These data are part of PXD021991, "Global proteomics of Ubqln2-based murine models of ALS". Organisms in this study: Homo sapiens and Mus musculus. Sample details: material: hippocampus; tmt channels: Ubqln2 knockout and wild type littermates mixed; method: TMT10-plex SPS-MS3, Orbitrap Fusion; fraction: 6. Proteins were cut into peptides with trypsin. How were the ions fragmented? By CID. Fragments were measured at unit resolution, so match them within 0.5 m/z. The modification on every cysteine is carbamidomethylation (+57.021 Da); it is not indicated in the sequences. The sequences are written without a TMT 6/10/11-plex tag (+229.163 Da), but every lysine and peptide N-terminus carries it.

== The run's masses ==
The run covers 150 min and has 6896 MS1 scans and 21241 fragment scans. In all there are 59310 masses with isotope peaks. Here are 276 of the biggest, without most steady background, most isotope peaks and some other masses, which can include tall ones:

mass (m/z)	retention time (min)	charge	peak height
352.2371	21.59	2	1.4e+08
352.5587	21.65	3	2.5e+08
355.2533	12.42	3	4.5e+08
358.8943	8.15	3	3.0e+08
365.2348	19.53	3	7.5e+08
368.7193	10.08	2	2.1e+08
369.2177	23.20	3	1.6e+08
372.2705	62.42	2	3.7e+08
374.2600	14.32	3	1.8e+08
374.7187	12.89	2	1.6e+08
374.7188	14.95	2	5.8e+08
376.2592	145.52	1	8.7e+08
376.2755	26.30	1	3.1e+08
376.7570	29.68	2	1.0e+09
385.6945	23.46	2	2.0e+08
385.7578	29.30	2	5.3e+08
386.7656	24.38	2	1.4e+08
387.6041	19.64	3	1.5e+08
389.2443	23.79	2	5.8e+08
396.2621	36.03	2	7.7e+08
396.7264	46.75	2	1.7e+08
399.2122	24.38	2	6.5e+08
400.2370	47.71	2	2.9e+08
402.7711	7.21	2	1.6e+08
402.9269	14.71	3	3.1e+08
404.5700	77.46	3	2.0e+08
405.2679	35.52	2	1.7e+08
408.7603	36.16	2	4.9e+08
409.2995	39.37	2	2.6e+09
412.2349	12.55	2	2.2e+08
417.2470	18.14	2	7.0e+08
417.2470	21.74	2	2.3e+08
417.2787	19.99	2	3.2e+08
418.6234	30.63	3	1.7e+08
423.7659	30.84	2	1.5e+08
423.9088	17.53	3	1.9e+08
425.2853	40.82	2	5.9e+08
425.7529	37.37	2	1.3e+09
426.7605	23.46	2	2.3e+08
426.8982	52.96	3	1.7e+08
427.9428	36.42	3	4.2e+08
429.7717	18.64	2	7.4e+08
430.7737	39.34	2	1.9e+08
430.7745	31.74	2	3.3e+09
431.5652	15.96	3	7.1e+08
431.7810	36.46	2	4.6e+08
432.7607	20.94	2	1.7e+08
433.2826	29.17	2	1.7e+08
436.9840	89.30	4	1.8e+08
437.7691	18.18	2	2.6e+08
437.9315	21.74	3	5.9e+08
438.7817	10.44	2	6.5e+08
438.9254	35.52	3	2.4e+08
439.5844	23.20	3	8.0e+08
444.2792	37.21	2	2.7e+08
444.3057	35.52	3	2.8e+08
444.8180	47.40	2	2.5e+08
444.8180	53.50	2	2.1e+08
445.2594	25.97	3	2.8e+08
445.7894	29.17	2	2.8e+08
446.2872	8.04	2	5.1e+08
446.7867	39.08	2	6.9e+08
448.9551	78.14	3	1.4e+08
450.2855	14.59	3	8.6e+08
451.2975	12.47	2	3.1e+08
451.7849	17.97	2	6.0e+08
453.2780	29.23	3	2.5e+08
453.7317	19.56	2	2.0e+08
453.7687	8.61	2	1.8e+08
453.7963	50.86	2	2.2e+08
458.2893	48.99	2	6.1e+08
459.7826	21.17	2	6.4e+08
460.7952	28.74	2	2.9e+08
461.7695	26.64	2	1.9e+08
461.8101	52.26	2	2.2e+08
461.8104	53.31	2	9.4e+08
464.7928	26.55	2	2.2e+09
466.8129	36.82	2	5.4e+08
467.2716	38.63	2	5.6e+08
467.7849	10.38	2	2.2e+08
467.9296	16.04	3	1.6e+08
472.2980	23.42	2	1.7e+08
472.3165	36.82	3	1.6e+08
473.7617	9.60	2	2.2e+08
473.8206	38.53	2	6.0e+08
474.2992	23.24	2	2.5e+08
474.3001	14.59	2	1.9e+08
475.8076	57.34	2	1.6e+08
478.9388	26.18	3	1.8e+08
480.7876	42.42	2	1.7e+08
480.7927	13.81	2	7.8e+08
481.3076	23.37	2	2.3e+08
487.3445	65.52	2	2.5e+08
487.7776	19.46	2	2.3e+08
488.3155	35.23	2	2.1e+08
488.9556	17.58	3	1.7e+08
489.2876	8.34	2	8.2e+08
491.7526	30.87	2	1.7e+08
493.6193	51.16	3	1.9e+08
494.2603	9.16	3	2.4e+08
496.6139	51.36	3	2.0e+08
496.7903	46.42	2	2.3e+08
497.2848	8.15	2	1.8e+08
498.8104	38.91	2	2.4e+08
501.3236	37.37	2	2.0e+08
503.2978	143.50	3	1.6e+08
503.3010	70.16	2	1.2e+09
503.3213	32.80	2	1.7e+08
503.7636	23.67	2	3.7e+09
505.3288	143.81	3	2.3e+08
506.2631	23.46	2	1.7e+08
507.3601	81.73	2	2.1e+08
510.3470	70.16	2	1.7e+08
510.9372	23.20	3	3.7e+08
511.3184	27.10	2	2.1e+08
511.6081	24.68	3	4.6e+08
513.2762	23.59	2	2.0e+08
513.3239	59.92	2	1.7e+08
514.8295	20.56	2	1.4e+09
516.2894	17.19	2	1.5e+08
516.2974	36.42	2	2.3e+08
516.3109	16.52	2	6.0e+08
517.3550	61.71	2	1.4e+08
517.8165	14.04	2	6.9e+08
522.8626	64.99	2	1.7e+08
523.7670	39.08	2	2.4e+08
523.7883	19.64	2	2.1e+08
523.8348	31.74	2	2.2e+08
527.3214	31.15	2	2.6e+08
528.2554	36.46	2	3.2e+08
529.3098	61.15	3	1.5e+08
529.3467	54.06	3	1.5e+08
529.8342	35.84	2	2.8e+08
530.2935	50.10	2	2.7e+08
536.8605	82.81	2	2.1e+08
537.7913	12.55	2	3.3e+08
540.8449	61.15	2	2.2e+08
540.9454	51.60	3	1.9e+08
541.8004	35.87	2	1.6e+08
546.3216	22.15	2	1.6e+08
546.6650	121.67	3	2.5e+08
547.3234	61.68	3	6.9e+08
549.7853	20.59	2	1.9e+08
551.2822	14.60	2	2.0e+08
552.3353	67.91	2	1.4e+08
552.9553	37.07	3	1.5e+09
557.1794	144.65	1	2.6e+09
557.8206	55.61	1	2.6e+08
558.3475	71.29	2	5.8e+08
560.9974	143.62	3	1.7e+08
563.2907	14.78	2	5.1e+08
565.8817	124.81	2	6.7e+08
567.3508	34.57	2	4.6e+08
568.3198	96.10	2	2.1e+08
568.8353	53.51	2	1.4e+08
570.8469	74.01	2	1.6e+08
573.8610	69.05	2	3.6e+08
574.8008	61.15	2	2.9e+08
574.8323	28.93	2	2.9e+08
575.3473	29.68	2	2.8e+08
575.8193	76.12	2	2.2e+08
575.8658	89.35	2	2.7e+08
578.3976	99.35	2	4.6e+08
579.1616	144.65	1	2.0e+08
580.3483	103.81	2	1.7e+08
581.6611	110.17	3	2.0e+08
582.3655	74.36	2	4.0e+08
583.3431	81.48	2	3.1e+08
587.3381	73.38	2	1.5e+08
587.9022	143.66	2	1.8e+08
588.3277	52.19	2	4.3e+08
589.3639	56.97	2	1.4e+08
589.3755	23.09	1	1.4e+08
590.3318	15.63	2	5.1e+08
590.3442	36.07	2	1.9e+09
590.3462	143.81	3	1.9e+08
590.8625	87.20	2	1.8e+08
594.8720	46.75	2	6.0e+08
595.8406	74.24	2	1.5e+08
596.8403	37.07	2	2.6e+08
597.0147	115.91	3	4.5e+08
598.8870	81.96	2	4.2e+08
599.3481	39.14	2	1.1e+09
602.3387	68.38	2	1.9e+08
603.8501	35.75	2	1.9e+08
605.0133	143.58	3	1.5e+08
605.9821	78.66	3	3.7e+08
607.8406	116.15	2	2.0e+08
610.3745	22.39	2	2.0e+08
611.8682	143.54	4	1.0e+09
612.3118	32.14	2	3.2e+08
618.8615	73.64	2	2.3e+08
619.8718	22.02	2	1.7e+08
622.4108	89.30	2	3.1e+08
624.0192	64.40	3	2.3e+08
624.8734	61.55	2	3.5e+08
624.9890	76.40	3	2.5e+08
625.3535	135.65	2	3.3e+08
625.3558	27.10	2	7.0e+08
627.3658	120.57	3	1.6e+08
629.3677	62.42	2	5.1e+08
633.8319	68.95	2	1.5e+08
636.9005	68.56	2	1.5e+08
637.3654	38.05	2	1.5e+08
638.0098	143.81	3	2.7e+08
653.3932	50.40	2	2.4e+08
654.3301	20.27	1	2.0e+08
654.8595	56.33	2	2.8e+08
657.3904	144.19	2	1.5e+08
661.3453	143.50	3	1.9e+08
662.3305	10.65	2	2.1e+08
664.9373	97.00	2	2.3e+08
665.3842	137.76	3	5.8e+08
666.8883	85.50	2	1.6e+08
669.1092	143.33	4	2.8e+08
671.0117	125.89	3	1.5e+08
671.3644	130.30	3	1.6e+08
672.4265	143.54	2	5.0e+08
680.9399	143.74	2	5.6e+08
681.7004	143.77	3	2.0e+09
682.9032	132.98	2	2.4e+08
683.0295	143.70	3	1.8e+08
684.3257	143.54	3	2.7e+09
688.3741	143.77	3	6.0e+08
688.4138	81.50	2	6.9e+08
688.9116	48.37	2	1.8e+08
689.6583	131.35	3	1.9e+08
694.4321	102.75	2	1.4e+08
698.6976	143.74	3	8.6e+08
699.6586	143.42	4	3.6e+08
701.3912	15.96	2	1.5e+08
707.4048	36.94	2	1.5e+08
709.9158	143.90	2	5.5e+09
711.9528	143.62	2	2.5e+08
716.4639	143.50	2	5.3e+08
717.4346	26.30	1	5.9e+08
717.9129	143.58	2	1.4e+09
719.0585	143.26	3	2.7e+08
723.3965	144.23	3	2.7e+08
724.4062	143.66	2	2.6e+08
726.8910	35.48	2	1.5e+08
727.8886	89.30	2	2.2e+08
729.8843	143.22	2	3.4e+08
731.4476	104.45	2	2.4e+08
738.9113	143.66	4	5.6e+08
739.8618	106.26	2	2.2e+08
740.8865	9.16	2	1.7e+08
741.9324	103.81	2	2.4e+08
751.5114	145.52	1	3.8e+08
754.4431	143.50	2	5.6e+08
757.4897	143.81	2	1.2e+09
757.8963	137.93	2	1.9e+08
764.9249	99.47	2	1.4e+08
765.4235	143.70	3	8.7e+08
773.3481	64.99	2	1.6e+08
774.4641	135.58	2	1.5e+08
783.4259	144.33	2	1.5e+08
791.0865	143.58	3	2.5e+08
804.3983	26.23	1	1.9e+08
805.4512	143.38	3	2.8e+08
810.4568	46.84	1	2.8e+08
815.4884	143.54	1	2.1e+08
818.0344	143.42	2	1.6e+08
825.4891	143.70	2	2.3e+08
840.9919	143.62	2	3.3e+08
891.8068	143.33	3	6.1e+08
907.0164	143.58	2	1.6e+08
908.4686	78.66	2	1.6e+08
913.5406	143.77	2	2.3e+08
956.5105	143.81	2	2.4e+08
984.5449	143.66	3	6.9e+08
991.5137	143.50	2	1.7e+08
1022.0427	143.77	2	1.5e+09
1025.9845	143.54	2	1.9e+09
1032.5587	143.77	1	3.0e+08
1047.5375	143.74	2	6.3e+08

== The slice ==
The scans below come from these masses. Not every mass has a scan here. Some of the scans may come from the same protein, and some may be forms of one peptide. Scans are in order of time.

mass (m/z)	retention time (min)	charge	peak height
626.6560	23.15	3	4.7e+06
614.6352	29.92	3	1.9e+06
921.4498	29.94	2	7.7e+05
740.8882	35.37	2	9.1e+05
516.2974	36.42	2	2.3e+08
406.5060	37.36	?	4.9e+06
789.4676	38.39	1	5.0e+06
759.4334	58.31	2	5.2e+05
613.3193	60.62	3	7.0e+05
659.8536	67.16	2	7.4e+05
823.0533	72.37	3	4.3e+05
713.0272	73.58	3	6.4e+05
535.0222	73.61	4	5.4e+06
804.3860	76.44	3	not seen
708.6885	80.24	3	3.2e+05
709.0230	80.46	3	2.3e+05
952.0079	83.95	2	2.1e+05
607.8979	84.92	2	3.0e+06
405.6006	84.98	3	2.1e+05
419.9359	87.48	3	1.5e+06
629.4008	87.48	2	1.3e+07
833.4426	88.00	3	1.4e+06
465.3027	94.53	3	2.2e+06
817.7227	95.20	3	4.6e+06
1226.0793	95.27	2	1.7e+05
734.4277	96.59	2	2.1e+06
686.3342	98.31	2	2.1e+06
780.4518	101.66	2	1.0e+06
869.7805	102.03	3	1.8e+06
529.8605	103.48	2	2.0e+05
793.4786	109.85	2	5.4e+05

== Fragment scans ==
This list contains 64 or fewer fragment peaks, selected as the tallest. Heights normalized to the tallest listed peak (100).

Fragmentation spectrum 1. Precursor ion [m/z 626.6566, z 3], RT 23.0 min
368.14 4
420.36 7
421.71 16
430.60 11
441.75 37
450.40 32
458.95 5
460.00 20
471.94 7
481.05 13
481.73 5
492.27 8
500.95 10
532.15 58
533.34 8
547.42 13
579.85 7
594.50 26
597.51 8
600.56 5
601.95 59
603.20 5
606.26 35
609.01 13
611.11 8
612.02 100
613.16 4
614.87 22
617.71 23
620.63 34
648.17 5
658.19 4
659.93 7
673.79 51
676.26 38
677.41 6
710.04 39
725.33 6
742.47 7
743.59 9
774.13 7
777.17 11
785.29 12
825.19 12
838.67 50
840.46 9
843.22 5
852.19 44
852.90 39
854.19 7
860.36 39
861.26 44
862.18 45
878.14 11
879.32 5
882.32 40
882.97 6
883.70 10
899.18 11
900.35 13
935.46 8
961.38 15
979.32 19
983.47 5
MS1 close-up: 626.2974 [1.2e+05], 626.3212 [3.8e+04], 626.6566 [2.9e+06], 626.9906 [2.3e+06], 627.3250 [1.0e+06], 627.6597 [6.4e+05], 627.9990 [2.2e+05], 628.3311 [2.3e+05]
Best match: TESETTTPGGRPPYR
Reliability: 99%
Protein: Signal-induced proliferation-associated 1-like protein 3 (Sipa1l3, G3X9J0)
What each peak is: y8²⁺ at 450.40, b2 at 460.00, y9²⁺ at 500.95, y4 at 532.15, y4 13C at 533.34, y11²⁺ at 601.95, prec-H2O³⁺ at 620.63, b4-H2O at 658.19, b11²⁺ at 673.79, b4 at 676.26, b4 13C at 677.41, y13²⁺ at 710.04, b5 at 777.17, y7-NH3 at 785.29, b14²⁺ at 852.19, b7-H2O at 961.38, b7 at 979.32

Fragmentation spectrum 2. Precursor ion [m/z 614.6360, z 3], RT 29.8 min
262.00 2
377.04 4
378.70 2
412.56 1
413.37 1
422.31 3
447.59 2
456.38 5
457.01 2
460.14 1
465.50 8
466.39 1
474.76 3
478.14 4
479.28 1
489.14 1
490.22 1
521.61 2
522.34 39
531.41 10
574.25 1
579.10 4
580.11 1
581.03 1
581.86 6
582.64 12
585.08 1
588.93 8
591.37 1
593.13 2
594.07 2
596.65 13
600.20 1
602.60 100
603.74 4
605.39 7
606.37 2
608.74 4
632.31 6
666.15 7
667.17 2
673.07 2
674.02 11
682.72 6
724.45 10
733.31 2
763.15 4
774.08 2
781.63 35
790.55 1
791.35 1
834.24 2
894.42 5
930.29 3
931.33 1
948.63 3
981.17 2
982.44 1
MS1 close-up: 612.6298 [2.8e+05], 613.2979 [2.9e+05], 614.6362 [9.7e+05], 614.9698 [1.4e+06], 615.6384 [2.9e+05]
Best match: TASPSTSSIDSTTDSR
Reliability: 99%
Protein: Arf-GAP with coiled-coil, ANK repeat and PH domain-containing protein (Acap3, Q6NXL5)
What each peak is: y2 at 262.00, y3 at 377.04, b8²⁺ at 474.76, y4 at 478.14, y4 13C at 479.28, b9-H2O²⁺ at 522.34, b9²⁺ at 531.41, y5 at 579.10, y5 13C at 580.11, b10²⁺ at 588.93, prec-H2O³⁺ at 608.74, b11²⁺ at 632.31, y6 at 666.15, y6 13C at 667.17, b12-H2O²⁺ at 674.02, b12²⁺ at 682.72, b13-H2O²⁺ at 724.45, y7-H2O at 763.15, b14-H2O²⁺ or y7 at 781.63, y8 at 894.42, y9 at 981.17

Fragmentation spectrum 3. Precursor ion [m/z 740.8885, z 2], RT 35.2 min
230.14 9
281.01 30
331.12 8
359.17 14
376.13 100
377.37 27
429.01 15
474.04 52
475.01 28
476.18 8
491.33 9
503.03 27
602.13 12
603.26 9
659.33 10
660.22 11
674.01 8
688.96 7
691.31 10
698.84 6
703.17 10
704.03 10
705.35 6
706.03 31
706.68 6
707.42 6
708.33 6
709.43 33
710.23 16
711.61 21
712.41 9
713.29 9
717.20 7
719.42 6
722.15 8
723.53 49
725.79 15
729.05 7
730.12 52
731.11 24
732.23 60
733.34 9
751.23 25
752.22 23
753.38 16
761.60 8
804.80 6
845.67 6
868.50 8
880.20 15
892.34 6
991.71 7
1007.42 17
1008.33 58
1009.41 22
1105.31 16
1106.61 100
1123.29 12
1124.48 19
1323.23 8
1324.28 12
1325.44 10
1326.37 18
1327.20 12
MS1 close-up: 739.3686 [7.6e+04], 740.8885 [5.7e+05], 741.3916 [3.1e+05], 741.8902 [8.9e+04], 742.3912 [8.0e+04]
Best match: EDGAGAPYDK
Reliability: 99%
Protein: Ras-related GTP-binding protein D (Rragd, Q7TT45)
What each peak is: a1 at 331.12, b1 or y1-NH3 at 359.17, y1 at 376.13, b2 at 474.04, a3 at 503.03, b4 at 602.13, b6 at 730.12, b6 13C at 731.11, y4 at 751.23, y8 at 1007.42, b9 at 1105.31

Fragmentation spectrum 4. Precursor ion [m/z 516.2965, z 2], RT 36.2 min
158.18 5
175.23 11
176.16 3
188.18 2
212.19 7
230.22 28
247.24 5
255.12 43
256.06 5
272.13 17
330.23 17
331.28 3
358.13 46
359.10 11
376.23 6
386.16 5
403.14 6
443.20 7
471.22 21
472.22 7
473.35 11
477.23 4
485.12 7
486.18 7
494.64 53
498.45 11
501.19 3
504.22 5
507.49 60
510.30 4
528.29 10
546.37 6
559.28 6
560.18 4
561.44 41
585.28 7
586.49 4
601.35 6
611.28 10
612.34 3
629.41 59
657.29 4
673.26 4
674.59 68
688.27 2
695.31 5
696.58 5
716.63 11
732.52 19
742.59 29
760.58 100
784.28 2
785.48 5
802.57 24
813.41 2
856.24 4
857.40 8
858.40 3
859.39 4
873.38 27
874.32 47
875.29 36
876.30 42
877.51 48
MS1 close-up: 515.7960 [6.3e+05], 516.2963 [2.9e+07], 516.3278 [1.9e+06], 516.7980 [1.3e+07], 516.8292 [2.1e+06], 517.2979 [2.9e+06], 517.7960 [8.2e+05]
Best match: QLGTMPR
Reliability: 99%
Protein: Glial fibrillary acidic protein (Gfap, P03995)
What each peak is: y1-NH3 at 158.18, y1 at 175.23, y2 at 272.13, a1 at 330.23, b1 at 358.13, b1 13C at 359.10, y3-NH3 at 386.16, y3 at 403.14, b2 at 471.22, b2 13C at 472.22, y4 at 504.22, prec-H2O²⁺ at 507.49, b3-H2O at 510.30, b3 at 528.29, y5 at 561.44, b4-H2O at 611.28, b4 at 629.41, y6 at 674.59, a5 at 732.52, b5-H2O at 742.59, b5 at 760.58, b6 at 857.40, b6 13C at 858.40

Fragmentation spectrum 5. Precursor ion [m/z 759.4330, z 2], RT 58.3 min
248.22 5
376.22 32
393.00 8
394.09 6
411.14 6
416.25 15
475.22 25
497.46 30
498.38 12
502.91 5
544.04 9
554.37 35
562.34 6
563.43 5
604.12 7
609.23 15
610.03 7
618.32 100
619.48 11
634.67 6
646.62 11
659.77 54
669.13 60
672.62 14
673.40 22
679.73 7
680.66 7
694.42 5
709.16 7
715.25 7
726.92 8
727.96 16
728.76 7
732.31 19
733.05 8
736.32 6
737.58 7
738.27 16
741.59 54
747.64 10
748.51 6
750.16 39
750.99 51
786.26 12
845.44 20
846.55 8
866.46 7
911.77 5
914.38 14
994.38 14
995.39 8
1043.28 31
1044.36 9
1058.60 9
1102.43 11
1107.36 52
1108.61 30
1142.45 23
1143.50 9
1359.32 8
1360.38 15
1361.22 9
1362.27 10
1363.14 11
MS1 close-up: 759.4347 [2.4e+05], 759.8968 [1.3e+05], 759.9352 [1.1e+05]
Best match: GEQELQEVK
Reliability: 99%
Protein: Neutral amino acid transporter A (Slc1a4, O35874)
What each peak is: y1 at 376.22, b2 at 416.25, y2 at 475.22, b4 at 673.40, y4-NH3 at 715.25, y4 at 732.31, prec-H2O²⁺ at 750.16, b5 at 786.26, y5 at 845.44, y5 13C at 846.55, b6 at 914.38, y7 at 1102.43, b8 at 1142.45, b8 13C at 1143.50

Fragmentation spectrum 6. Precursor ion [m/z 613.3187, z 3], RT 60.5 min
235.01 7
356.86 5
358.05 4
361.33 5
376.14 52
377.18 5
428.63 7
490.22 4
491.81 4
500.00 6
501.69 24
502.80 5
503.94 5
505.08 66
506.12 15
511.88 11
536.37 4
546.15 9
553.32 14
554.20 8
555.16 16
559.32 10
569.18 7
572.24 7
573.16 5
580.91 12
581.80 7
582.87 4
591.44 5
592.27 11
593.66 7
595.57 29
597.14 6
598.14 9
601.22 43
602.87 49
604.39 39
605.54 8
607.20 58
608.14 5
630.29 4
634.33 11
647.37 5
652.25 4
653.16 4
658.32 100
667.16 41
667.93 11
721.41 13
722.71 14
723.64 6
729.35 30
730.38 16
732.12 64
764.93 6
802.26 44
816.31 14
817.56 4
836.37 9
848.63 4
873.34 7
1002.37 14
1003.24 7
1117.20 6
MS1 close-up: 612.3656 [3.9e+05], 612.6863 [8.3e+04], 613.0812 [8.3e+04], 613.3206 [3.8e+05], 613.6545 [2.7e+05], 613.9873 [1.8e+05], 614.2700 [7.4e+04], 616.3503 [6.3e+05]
Best match: ALSEVSGEDSEEK
Reliability: 99%
Protein: Volume-regulated anion channel subunit LRRC8C (Lrrc8c, Q8R502)
What each peak is: y4²⁺ at 361.33, y1 at 376.14, y1 13C at 377.18, b8²⁺ at 501.69, y2 at 505.08, y2 13C at 506.12, y7²⁺ at 511.88, y8-H2O²⁺ at 546.15, y8²⁺ at 555.16, b9²⁺ at 559.32, b10²⁺ at 602.87, y9²⁺ at 604.39, prec-H2O³⁺ at 607.20, b4 at 630.29, y3 at 634.33, b11-H2O²⁺ at 658.32, b11²⁺ at 667.16, y4 at 721.41, b12-H2O²⁺ at 722.71, b5 at 729.35, b5 13C at 730.38, b12²⁺ at 732.12, b6 at 816.31, y5 at 836.37, b7 at 873.34, b8 at 1002.37, b8 13C at 1003.24

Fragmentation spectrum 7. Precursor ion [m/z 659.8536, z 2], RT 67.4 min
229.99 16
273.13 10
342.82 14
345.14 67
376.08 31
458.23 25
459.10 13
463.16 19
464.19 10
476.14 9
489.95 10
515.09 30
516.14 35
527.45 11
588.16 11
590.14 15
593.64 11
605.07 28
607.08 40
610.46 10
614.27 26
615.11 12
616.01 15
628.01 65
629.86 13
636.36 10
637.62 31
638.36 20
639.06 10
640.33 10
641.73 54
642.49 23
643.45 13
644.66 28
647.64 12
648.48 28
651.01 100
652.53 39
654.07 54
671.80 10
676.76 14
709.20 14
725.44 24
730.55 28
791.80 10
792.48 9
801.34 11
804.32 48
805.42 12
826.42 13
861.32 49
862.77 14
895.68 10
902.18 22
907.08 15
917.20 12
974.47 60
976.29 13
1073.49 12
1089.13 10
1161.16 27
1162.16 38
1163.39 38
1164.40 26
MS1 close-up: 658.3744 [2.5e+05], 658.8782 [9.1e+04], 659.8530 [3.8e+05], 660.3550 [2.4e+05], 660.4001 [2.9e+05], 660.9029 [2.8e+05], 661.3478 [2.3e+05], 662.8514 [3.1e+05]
Best match: DLGPLTCSAR
Reliability: 99%
Protein: Striated muscle-specific serine/threonine-protein kinase (Speg, Q62407)
What each peak is: b1 at 345.14, b2 at 458.23, y4-NH3 at 476.14, prec-H2O²⁺ at 651.01, b5 at 725.44, y7 at 804.32, y7 13C at 805.42, b6 at 826.42, y8 at 861.32, y9 at 974.47, b8 at 1073.49

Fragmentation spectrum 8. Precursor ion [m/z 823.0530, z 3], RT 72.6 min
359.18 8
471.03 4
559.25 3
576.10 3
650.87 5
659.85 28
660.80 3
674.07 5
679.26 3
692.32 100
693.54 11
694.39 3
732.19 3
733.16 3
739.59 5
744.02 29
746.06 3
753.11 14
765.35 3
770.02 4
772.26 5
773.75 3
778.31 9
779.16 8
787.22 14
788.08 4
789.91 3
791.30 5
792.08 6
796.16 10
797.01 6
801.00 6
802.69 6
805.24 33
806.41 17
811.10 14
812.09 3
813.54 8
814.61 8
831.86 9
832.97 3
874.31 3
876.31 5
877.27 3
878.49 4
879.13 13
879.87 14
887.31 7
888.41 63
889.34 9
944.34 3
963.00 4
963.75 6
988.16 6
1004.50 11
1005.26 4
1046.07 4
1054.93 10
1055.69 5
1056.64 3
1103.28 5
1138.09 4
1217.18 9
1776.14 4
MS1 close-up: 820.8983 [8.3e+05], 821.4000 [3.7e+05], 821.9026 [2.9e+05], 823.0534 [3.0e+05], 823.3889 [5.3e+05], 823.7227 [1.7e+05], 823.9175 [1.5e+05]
Best match: LQDDADTDNTGESALPTM(+15.99)TAR
Reliability: 99%
Protein: A-type voltage-gated potassium channel KCND2 (Kcnd2, Q9Z0V2)
What each peak is: b2 at 471.03, b10-H2O²⁺ at 650.87, b10²⁺ at 659.85, b11-H2O²⁺ at 679.26, y6 at 692.32, b12-H2O²⁺ at 744.02, b12²⁺ at 753.11, b5 at 772.26, y7-H2O or b13-H2O²⁺ at 787.22, b13²⁺ at 796.16, y7 at 805.24, y7 13C at 806.41, b14²⁺ at 831.86, y8 at 876.31, y8 13C at 877.27, b15-H2O²⁺ at 879.13, b6 at 887.31, b15²⁺ at 888.41, b8 at 1103.28, b20-H2O²⁺ at 1138.09, b9 at 1217.18

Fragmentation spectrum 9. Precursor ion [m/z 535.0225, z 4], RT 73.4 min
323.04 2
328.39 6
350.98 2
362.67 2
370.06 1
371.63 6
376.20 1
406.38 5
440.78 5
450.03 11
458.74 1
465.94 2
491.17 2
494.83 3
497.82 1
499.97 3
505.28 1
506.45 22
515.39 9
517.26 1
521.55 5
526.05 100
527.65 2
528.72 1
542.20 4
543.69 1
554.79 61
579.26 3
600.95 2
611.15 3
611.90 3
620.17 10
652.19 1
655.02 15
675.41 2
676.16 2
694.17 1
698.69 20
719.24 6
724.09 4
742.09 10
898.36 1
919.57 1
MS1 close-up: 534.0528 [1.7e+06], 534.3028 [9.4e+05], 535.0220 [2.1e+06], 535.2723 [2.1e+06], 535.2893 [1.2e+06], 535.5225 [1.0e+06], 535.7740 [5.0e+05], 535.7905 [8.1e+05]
Best match: TPNLSSSLPCSHLDSHR
Reliability: 90%
Protein: Drebrin (Dbn1, Q9QXS6)
What each peak is: y13³⁺ at 494.83, y8²⁺ or b8-H2O²⁺ at 506.45, b8²⁺ at 515.39, b3 at 542.20, y9²⁺ at 554.79, y10²⁺ at 611.15, y12²⁺ at 698.69, b5-H2O at 724.09, b5 at 742.09

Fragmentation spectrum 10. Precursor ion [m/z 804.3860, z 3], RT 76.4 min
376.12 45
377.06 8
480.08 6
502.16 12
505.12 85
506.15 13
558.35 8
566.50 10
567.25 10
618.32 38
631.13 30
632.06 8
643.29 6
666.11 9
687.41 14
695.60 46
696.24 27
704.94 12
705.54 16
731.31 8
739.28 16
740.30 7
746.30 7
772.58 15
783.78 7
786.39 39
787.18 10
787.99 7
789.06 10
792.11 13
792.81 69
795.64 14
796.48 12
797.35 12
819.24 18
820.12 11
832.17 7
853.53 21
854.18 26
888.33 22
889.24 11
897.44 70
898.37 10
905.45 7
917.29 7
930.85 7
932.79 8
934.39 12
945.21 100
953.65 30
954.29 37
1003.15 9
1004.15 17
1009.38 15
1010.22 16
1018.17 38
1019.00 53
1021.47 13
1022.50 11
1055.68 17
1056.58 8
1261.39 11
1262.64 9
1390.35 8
Best match: HLYECAEEESDNSLEK
Reliability: 99%
Protein: GATOR2 complex protein MIOS (Mios, Q8VE19)
What each peak is: y1 at 376.12, y1 13C at 377.06, b2 at 480.08, b6²⁺ at 502.16, y2 at 505.12, y2 13C at 506.15, y3 at 618.32, b8²⁺ at 631.13, b3 at 643.29, b9²⁺ at 695.60, y10²⁺ at 704.94, y4 at 705.54, b10²⁺ at 739.28, y5 at 819.24, y5 13C at 820.12, b12²⁺ at 854.18, b13-H2O²⁺ at 888.33, b13²⁺ at 897.44, y6-NH3 at 917.29, y6 at 934.39, b14²⁺ at 954.29, b15-H2O²⁺ at 1009.38, b15²⁺ at 1018.17, y7 at 1021.47, b8 at 1261.39

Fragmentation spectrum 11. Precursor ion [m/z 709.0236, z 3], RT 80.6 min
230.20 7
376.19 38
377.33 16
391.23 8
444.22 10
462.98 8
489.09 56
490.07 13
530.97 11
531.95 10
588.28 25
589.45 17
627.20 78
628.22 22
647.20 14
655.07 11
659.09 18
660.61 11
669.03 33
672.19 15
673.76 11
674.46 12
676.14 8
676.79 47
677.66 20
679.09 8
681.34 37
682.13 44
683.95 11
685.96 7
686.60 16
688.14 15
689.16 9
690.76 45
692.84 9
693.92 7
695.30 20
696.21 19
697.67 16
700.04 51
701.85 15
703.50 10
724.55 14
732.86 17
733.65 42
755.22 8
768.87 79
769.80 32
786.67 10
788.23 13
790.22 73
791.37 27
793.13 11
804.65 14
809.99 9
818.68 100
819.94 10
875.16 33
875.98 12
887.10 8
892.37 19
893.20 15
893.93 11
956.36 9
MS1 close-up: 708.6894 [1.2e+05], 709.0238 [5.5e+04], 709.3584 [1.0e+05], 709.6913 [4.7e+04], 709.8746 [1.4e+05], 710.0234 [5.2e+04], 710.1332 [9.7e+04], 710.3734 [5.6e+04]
Best match: EHEECM(+15.99)FQEAVIK at M+1
Reliability: 99%
Protein: Protein EFR3 homolog B (Efr3b, Q6ZQ18)
What each peak is: y1 at 376.19, y2 at 489.09, y2 13C at 490.07, b6²⁺ at 530.97, y3 at 588.28, b8²⁺ at 669.03, y9²⁺ at 685.96, b9²⁺ at 733.65, b10²⁺ at 768.87, y5 at 788.23, b11²⁺ at 818.68, b12²⁺ at 875.16

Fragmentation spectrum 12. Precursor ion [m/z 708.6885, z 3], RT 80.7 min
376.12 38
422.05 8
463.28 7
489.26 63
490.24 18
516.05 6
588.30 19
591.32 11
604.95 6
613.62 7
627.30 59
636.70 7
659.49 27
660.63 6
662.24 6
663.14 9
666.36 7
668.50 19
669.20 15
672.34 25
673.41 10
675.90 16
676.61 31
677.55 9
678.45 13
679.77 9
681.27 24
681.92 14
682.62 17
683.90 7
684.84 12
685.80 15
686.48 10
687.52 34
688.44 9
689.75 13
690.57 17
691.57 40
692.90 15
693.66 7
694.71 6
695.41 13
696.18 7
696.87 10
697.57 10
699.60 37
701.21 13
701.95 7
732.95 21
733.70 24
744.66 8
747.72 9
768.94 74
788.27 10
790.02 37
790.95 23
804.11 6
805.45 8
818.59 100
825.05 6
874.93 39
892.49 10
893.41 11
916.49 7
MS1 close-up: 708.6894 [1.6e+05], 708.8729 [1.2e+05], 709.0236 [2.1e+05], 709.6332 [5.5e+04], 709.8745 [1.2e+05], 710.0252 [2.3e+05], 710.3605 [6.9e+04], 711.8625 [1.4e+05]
Best match: EHEECM(+15.99)FQEAVIK
Reliability: 99%
Protein: Protein EFR3 homolog B (Efr3b, Q6ZQ18)
What each peak is: y1 at 376.12, y2 at 489.26, y2 13C at 490.24, y3 at 588.30, b7²⁺ at 604.95, y4 at 659.49, y4 13C at 660.63, y9²⁺ at 685.80, b10²⁺ at 768.94, y5 at 788.27, b11²⁺ at 818.59, b12²⁺ at 874.93, y6 at 916.49

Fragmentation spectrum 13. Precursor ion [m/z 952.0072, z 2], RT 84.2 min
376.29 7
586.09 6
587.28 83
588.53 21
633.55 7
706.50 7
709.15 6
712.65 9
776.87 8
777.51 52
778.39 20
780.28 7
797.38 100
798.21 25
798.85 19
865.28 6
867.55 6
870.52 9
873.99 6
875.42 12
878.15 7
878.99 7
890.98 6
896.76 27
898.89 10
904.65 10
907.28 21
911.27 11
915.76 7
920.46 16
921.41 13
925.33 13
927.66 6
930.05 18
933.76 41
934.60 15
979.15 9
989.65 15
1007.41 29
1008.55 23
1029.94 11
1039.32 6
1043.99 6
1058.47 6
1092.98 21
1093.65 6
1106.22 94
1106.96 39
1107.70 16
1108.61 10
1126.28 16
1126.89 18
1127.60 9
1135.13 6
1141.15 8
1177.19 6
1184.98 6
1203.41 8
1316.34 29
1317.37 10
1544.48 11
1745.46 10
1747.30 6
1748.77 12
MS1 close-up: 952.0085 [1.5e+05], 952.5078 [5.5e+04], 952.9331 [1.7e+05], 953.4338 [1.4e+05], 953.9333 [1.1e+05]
Best match: ESSEDTEVPLPNK
Reliability: 99%
Protein: Protein SON (Son, Q9QX47)
What each peak is: y1 at 376.29, y3 at 587.28, b5 at 777.51, b5 13C at 778.39, y5-NH3 at 780.28, y5 at 797.38, y5 13C at 798.21, b6 at 878.15, y6 at 896.76, b7 at 1007.41, b7 13C at 1008.55, b8 at 1106.22, b9 at 1203.41

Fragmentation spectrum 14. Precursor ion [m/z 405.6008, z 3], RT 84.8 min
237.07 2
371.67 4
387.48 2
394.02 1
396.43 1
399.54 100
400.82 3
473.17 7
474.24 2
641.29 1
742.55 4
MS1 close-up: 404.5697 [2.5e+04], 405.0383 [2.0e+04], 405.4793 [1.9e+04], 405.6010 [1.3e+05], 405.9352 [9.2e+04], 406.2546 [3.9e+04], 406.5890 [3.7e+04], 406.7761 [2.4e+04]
Best match: LALNTPK
Reliability: 95%
Protein: Signal-induced proliferation-associated 1-like protein 3 (Sipa1l3, G3X9J0)
What each peak is: y2²⁺ at 237.07, b5²⁺ at 371.67, prec-H2O³⁺ at 399.54, y2 at 473.17, y2 13C at 474.24, b4 at 641.29, b5 at 742.55

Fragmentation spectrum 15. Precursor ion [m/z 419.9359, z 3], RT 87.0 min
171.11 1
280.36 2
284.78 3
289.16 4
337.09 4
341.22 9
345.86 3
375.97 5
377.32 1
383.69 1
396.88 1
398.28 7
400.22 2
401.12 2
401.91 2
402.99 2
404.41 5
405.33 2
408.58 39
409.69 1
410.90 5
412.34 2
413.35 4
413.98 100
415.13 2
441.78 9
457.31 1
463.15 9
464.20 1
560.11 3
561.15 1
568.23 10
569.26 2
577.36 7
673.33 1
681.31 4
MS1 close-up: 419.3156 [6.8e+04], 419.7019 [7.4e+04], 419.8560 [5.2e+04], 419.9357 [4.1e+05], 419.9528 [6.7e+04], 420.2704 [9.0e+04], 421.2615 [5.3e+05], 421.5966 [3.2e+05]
Best match: LPQLNSK
Reliability: 90%
Lower-ranked matches: IPQLNSK (5%)
The sequence fits with Ile and with Leu.
Protein: Phytanoyl-CoA hydroxylase-interacting protein-like (Phyhipl, Q8BGT8) (or a close relative)
What each peak is (first sequence): y3²⁺ at 289.16, b4²⁺ at 341.22, y4²⁺ at 345.86, b5²⁺ at 398.28, prec-H2O³⁺ at 413.98, b6²⁺ at 441.78, y2 at 463.15, y2 13C at 464.20, y3-NH3 at 560.11, y3-NH3 13C at 561.15, b3 at 568.23, b3 13C at 569.26, y3 at 577.36, b4 at 681.31

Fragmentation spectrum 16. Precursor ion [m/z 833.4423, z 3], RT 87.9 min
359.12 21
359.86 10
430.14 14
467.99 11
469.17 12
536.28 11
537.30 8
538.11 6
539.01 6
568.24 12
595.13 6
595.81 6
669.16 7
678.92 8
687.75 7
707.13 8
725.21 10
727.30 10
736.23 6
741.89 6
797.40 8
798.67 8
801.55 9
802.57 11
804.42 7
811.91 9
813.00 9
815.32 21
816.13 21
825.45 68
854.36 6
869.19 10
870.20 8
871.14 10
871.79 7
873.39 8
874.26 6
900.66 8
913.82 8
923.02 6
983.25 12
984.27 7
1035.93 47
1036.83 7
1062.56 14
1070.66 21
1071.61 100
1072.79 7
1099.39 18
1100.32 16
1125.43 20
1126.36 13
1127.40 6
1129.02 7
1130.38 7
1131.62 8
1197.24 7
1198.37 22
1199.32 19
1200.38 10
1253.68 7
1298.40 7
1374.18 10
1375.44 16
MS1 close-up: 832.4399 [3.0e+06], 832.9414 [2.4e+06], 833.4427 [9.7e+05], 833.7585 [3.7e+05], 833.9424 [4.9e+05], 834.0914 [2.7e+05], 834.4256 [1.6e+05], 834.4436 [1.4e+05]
Best match: not identified

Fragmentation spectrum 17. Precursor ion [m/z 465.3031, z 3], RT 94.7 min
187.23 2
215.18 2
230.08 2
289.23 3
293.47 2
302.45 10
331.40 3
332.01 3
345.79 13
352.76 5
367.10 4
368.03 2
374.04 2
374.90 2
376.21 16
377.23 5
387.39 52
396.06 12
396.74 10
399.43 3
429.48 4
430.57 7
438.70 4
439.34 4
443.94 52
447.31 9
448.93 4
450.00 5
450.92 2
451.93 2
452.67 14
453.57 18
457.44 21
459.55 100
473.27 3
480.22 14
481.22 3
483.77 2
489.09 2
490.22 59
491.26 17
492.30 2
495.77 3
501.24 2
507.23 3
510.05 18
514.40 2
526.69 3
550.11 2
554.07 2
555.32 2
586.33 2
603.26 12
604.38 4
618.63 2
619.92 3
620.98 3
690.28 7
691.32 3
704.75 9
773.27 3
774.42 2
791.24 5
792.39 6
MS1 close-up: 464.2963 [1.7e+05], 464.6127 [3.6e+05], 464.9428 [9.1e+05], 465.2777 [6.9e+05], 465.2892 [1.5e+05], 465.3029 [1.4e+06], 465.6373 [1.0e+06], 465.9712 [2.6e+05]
Best match: HIPLTINK
Reliability: 99%
Protein: Breakpoint cluster region protein (Bcr, Q6PAJ1)
What each peak is: y3²⁺ at 302.45, b4²⁺ at 345.79, y4²⁺ at 352.76, b1 at 367.10, y1 at 376.21, y1 13C at 377.23, b5-H2O²⁺ at 387.39, b5²⁺ at 396.06, b6-H2O²⁺ at 443.94, b6²⁺ at 452.67, prec-H2O³⁺ at 459.55, b2 at 480.22, b2 13C at 481.22, y2 at 490.22, y2 13C at 491.26, b7²⁺ at 510.05, y3 at 603.26, y3 13C at 604.38, b4 at 690.28, b4 13C at 691.32

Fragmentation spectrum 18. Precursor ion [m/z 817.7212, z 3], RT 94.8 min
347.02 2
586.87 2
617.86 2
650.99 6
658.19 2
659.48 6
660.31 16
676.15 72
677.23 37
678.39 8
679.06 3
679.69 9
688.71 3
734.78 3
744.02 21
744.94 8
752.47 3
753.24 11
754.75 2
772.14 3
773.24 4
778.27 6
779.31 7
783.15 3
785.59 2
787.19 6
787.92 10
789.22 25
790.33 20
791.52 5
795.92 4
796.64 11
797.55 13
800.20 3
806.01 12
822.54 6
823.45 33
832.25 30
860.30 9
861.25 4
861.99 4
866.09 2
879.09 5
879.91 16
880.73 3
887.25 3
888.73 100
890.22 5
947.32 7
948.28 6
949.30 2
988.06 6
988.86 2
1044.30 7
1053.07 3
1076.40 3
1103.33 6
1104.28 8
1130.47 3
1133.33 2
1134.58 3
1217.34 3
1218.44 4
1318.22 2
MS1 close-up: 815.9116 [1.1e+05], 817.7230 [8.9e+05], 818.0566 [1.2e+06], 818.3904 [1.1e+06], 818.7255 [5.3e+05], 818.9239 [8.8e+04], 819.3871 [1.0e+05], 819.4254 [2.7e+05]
Relative to scan 8, the neutral mass is about 16.00 Da lighter. Recurring here: scan 8's b6, b8, b9, b12²⁺, b13²⁺, b14²⁺ and b15²⁺. Moved by the same mass: that scan's y6 to 676.15, y7 to 789.22, y8 to 860.30.
Best match: LQDDADTDNTGESALPTMTAR
Reliability: 99%
Protein: A-type voltage-gated potassium channel KCND2 (Kcnd2, Q9Z0V2)
What each peak is: y3 at 347.02, y6-H2O at 658.19, y6 at 676.15, y6 13C at 677.23, b11-H2O²⁺ or b11-NH3²⁺ at 679.69, b12²⁺ at 753.24, b13-H2O²⁺ at 787.19, y7 at 789.22, b13²⁺ at 796.64, b14²⁺ at 832.25, y8 at 860.30, y8 13C at 861.25, b6 at 887.25, b15²⁺ at 888.73, y9 at 947.32, y10 at 1076.40, b8 at 1103.33, y11 at 1133.33, b9 at 1217.34

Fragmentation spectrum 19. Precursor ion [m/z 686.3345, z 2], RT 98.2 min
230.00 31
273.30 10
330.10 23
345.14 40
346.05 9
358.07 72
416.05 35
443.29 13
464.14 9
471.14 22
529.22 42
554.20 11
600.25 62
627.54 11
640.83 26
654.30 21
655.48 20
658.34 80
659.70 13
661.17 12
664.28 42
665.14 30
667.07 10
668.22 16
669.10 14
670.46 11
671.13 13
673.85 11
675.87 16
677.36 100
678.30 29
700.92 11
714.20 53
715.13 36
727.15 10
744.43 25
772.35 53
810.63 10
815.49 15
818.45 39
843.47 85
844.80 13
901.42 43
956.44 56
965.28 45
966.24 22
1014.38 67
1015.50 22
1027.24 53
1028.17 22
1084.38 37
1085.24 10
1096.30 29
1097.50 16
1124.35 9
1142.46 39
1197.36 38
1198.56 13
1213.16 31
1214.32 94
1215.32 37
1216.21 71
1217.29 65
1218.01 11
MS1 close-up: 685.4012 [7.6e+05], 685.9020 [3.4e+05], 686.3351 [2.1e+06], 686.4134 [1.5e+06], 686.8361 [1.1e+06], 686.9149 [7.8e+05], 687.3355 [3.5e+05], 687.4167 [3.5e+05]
Best match: DAIECFMTR
Reliability: 99%
Protein: Alpha/beta hydrolase domain-containing protein 17B (Abhd17b, Q7M759)
What each peak is: b1 at 345.14, b2 at 416.05, b3 at 529.22, y4 at 554.20, b4 at 658.34, prec-H2O²⁺ at 677.36, y5 at 714.20, b5 at 818.45, y6 at 843.47, y7 at 956.44, b6 at 965.28, b6 13C at 966.24, y8 at 1027.24, y8 13C at 1028.17, b7 at 1096.30, b7 13C at 1097.50, b8 at 1197.36, b8 13C at 1198.56

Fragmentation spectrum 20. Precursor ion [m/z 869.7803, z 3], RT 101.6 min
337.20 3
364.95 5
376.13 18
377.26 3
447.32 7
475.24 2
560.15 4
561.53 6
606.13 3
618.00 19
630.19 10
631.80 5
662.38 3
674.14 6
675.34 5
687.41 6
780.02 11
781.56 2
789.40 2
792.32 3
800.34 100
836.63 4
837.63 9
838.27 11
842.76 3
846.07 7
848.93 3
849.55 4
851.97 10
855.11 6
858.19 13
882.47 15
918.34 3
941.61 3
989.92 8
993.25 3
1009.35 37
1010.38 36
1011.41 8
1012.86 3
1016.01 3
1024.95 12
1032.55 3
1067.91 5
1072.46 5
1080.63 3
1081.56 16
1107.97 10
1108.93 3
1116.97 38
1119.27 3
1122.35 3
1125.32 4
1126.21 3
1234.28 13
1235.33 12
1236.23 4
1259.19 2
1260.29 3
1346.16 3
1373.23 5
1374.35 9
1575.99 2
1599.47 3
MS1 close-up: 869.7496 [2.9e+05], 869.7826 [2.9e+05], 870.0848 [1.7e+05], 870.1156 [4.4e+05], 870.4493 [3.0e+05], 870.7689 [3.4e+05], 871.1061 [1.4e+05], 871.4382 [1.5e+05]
Best match: EAEAPPGQPGPLPGSSPTELQYR
Reliability: 90%
Protein: Arf-GAP with coiled-coil, ANK repeat and PH domain-containing protein (Acap3, Q6NXL5)
What each peak is: y11²⁺ at 618.00, b4 at 630.19, y12²⁺ at 674.14, b12²⁺ at 687.41, y6-NH3 at 792.32, y15²⁺ at 800.34, y8 at 993.25, b8 at 1009.35, y20²⁺ at 1024.95, y11 at 1234.28, y11 13C at 1235.33

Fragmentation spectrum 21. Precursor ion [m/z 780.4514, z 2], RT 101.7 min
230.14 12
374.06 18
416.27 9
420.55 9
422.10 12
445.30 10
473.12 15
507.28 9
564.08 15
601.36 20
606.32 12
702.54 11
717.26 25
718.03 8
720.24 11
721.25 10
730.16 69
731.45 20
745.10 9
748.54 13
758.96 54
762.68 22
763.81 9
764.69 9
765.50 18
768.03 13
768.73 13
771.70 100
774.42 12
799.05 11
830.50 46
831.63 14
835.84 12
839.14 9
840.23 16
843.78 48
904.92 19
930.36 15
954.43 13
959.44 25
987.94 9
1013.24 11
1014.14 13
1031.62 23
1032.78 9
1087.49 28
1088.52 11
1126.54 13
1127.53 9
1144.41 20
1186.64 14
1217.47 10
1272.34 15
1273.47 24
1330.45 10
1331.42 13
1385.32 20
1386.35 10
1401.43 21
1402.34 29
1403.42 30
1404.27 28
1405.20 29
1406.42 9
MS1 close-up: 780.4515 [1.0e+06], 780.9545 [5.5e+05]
Best match: GSVQELSTIQIR
Reliability: 99%
Protein: A-type voltage-gated potassium channel KCND2 (Kcnd2, Q9Z0V2)
What each peak is: b2 at 374.06, y3 at 416.27, a3 at 445.30, b3 at 473.12, b4 at 601.36, y6 at 717.26, b5 at 730.16, prec-H2O²⁺ at 771.70, y7 at 830.50, y7 13C at 831.63, b7 at 930.36, y8 at 959.44, b8 at 1031.62, b8 13C at 1032.78, y9 at 1087.49, y9 13C at 1088.52, b9-H2O at 1126.54, b9 at 1144.41, y10 at 1186.64, y11 at 1273.47

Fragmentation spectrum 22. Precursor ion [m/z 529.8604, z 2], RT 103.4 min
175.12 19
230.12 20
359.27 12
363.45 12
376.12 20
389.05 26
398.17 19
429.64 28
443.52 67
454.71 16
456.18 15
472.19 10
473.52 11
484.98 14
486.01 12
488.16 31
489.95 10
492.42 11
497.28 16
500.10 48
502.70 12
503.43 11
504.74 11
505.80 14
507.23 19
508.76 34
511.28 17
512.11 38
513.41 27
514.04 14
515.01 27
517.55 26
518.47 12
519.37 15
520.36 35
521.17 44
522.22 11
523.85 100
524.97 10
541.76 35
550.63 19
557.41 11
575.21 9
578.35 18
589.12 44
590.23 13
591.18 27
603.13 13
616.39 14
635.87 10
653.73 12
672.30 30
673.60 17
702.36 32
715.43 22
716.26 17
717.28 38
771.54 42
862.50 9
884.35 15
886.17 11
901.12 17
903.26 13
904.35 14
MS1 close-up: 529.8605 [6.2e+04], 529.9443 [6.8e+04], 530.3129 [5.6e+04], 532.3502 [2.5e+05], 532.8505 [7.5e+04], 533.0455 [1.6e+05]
Best match: LITTLLR
Reliability: 30%
Lower-ranked matches: ILTTIIR (30%); IITTILR (30%)
The sequence fits with Ile and with Leu.
Protein: F-box and leucine-rich repeat protein 13 (Fbxl13, Q8CDU4) (or a close relative)
What each peak is (first sequence): y1 at 175.12, b2 at 456.18, prec-H2O²⁺ at 521.17, b3 at 557.41, b5 at 771.54

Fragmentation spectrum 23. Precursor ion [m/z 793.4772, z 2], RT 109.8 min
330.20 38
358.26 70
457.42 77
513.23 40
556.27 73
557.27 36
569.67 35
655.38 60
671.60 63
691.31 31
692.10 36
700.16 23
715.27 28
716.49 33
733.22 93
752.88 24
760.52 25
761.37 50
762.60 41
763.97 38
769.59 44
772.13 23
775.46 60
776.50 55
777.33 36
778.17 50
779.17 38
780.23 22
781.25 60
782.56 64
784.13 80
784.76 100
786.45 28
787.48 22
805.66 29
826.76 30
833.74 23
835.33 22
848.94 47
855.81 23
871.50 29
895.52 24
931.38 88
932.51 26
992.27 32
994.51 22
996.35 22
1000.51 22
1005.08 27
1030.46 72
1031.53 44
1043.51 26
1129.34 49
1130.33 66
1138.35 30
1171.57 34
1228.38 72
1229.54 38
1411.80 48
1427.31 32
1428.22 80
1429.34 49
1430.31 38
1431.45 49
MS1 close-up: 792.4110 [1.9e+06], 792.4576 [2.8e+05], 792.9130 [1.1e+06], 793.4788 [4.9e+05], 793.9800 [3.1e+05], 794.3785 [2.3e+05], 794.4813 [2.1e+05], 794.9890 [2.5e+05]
Best match: QVVVSEATIVGVR
Reliability: 99%
Protein: Breakpoint cluster region protein (Bcr, Q6PAJ1)
What each peak is: a1 at 330.20, b1 or y7²⁺ at 358.26, b3 at 556.27, b3 13C at 557.27, b4 at 655.38, y7 at 715.27, prec-H2O²⁺ at 784.76, b6 at 871.50, y9 at 931.38, y9 13C at 932.51, y10 at 1030.46, y10 13C at 1031.53, b8 at 1043.51, y11 at 1129.34, y12 at 1228.38, y12 13C at 1229.54, b12 at 1411.80

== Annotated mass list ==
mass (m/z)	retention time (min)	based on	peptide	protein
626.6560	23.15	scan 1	TESETTTPGGRPPYR	Sipa1l3
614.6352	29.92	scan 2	TASPSTSSIDSTTDSR	Acap3
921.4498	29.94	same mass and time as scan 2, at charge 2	TASPSTSSIDSTTDSR	Acap3
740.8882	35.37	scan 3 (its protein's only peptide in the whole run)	EDGAGAPYDK	Rragd (rests on one peptide)
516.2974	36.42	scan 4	QLGTMPR	Gfap
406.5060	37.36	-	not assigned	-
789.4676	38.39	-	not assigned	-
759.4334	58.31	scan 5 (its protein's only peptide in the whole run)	GEQELQEVK	Slc1a4 (rests on one peptide)
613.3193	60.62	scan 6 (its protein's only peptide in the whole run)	ALSEVSGEDSEEK	Lrrc8c (rests on one peptide)
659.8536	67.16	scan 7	DLGPLTCSAR	Speg
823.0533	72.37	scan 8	LQDDADTDNTGESALPTM(+15.99)TAR	Kcnd2
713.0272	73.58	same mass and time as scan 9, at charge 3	TPNLSSSLPCSHLDSHR	Dbn1
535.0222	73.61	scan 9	TPNLSSSLPCSHLDSHR	Dbn1
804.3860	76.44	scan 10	HLYECAEEESDNSLEK	Mios
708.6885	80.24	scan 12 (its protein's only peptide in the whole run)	EHEECM(+15.99)FQEAVIK	Efr3b (rests on one peptide)
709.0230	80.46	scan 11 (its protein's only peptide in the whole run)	EHEECM(+15.99)FQEAVIK at M+1	Efr3b (rests on one peptide)
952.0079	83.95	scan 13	ESSEDTEVPLPNK	Son
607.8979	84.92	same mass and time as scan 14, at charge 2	LALNTPK	Sipa1l3
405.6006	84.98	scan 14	LALNTPK	Sipa1l3
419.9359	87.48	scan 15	LPQLNSK	Phyhipl (or a close relative)
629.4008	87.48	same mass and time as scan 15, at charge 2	LPQLNSK	Phyhipl (or a close relative)
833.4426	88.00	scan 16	not assigned	-
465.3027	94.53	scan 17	HIPLTINK	Bcr
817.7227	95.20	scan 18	LQDDADTDNTGESALPTMTAR	Kcnd2
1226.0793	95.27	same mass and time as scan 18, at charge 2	LQDDADTDNTGESALPTMTAR	Kcnd2
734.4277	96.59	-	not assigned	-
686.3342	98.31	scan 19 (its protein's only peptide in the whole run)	DAIECFMTR	Abhd17b (rests on one peptide)
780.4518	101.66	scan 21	GSVQELSTIQIR	Kcnd2
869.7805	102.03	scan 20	EAEAPPGQPGPLPGSSPTELQYR	Acap3
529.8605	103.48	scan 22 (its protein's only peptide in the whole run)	LITTLLR (I or L uncertain)	Fbxl13 (or a close relative) (rests on one peptide)
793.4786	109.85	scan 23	QVVVSEATIVGVR	Bcr

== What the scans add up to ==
- Scans 1 and 14: 2 peptides of Signal-induced proliferation-associated 1-like protein 3 (Sipa1l3, G3X9J0). These scans cover residues 594-600 and 1057-1071 of its 1776 residues.
- Scans 2 and 20: 2 peptides of Arf-GAP with coiled-coil, ANK repeat and PH domain-containing protein (Acap3, Q6NXL5). These scans cover residues 381-396 and 797-819 of its 833 residues.
- Scans 8, 18 and 21: 2 peptides of A-type voltage-gated potassium channel KCND2 (Kcnd2, Q9Z0V2). These scans cover residues 148-168 and 551-562 of its 630 residues.
- Scans 17 and 23: 2 peptides of Breakpoint cluster region protein (Bcr, Q6PAJ1). These scans cover residues 398-410 and 893-900 of its 1270 residues.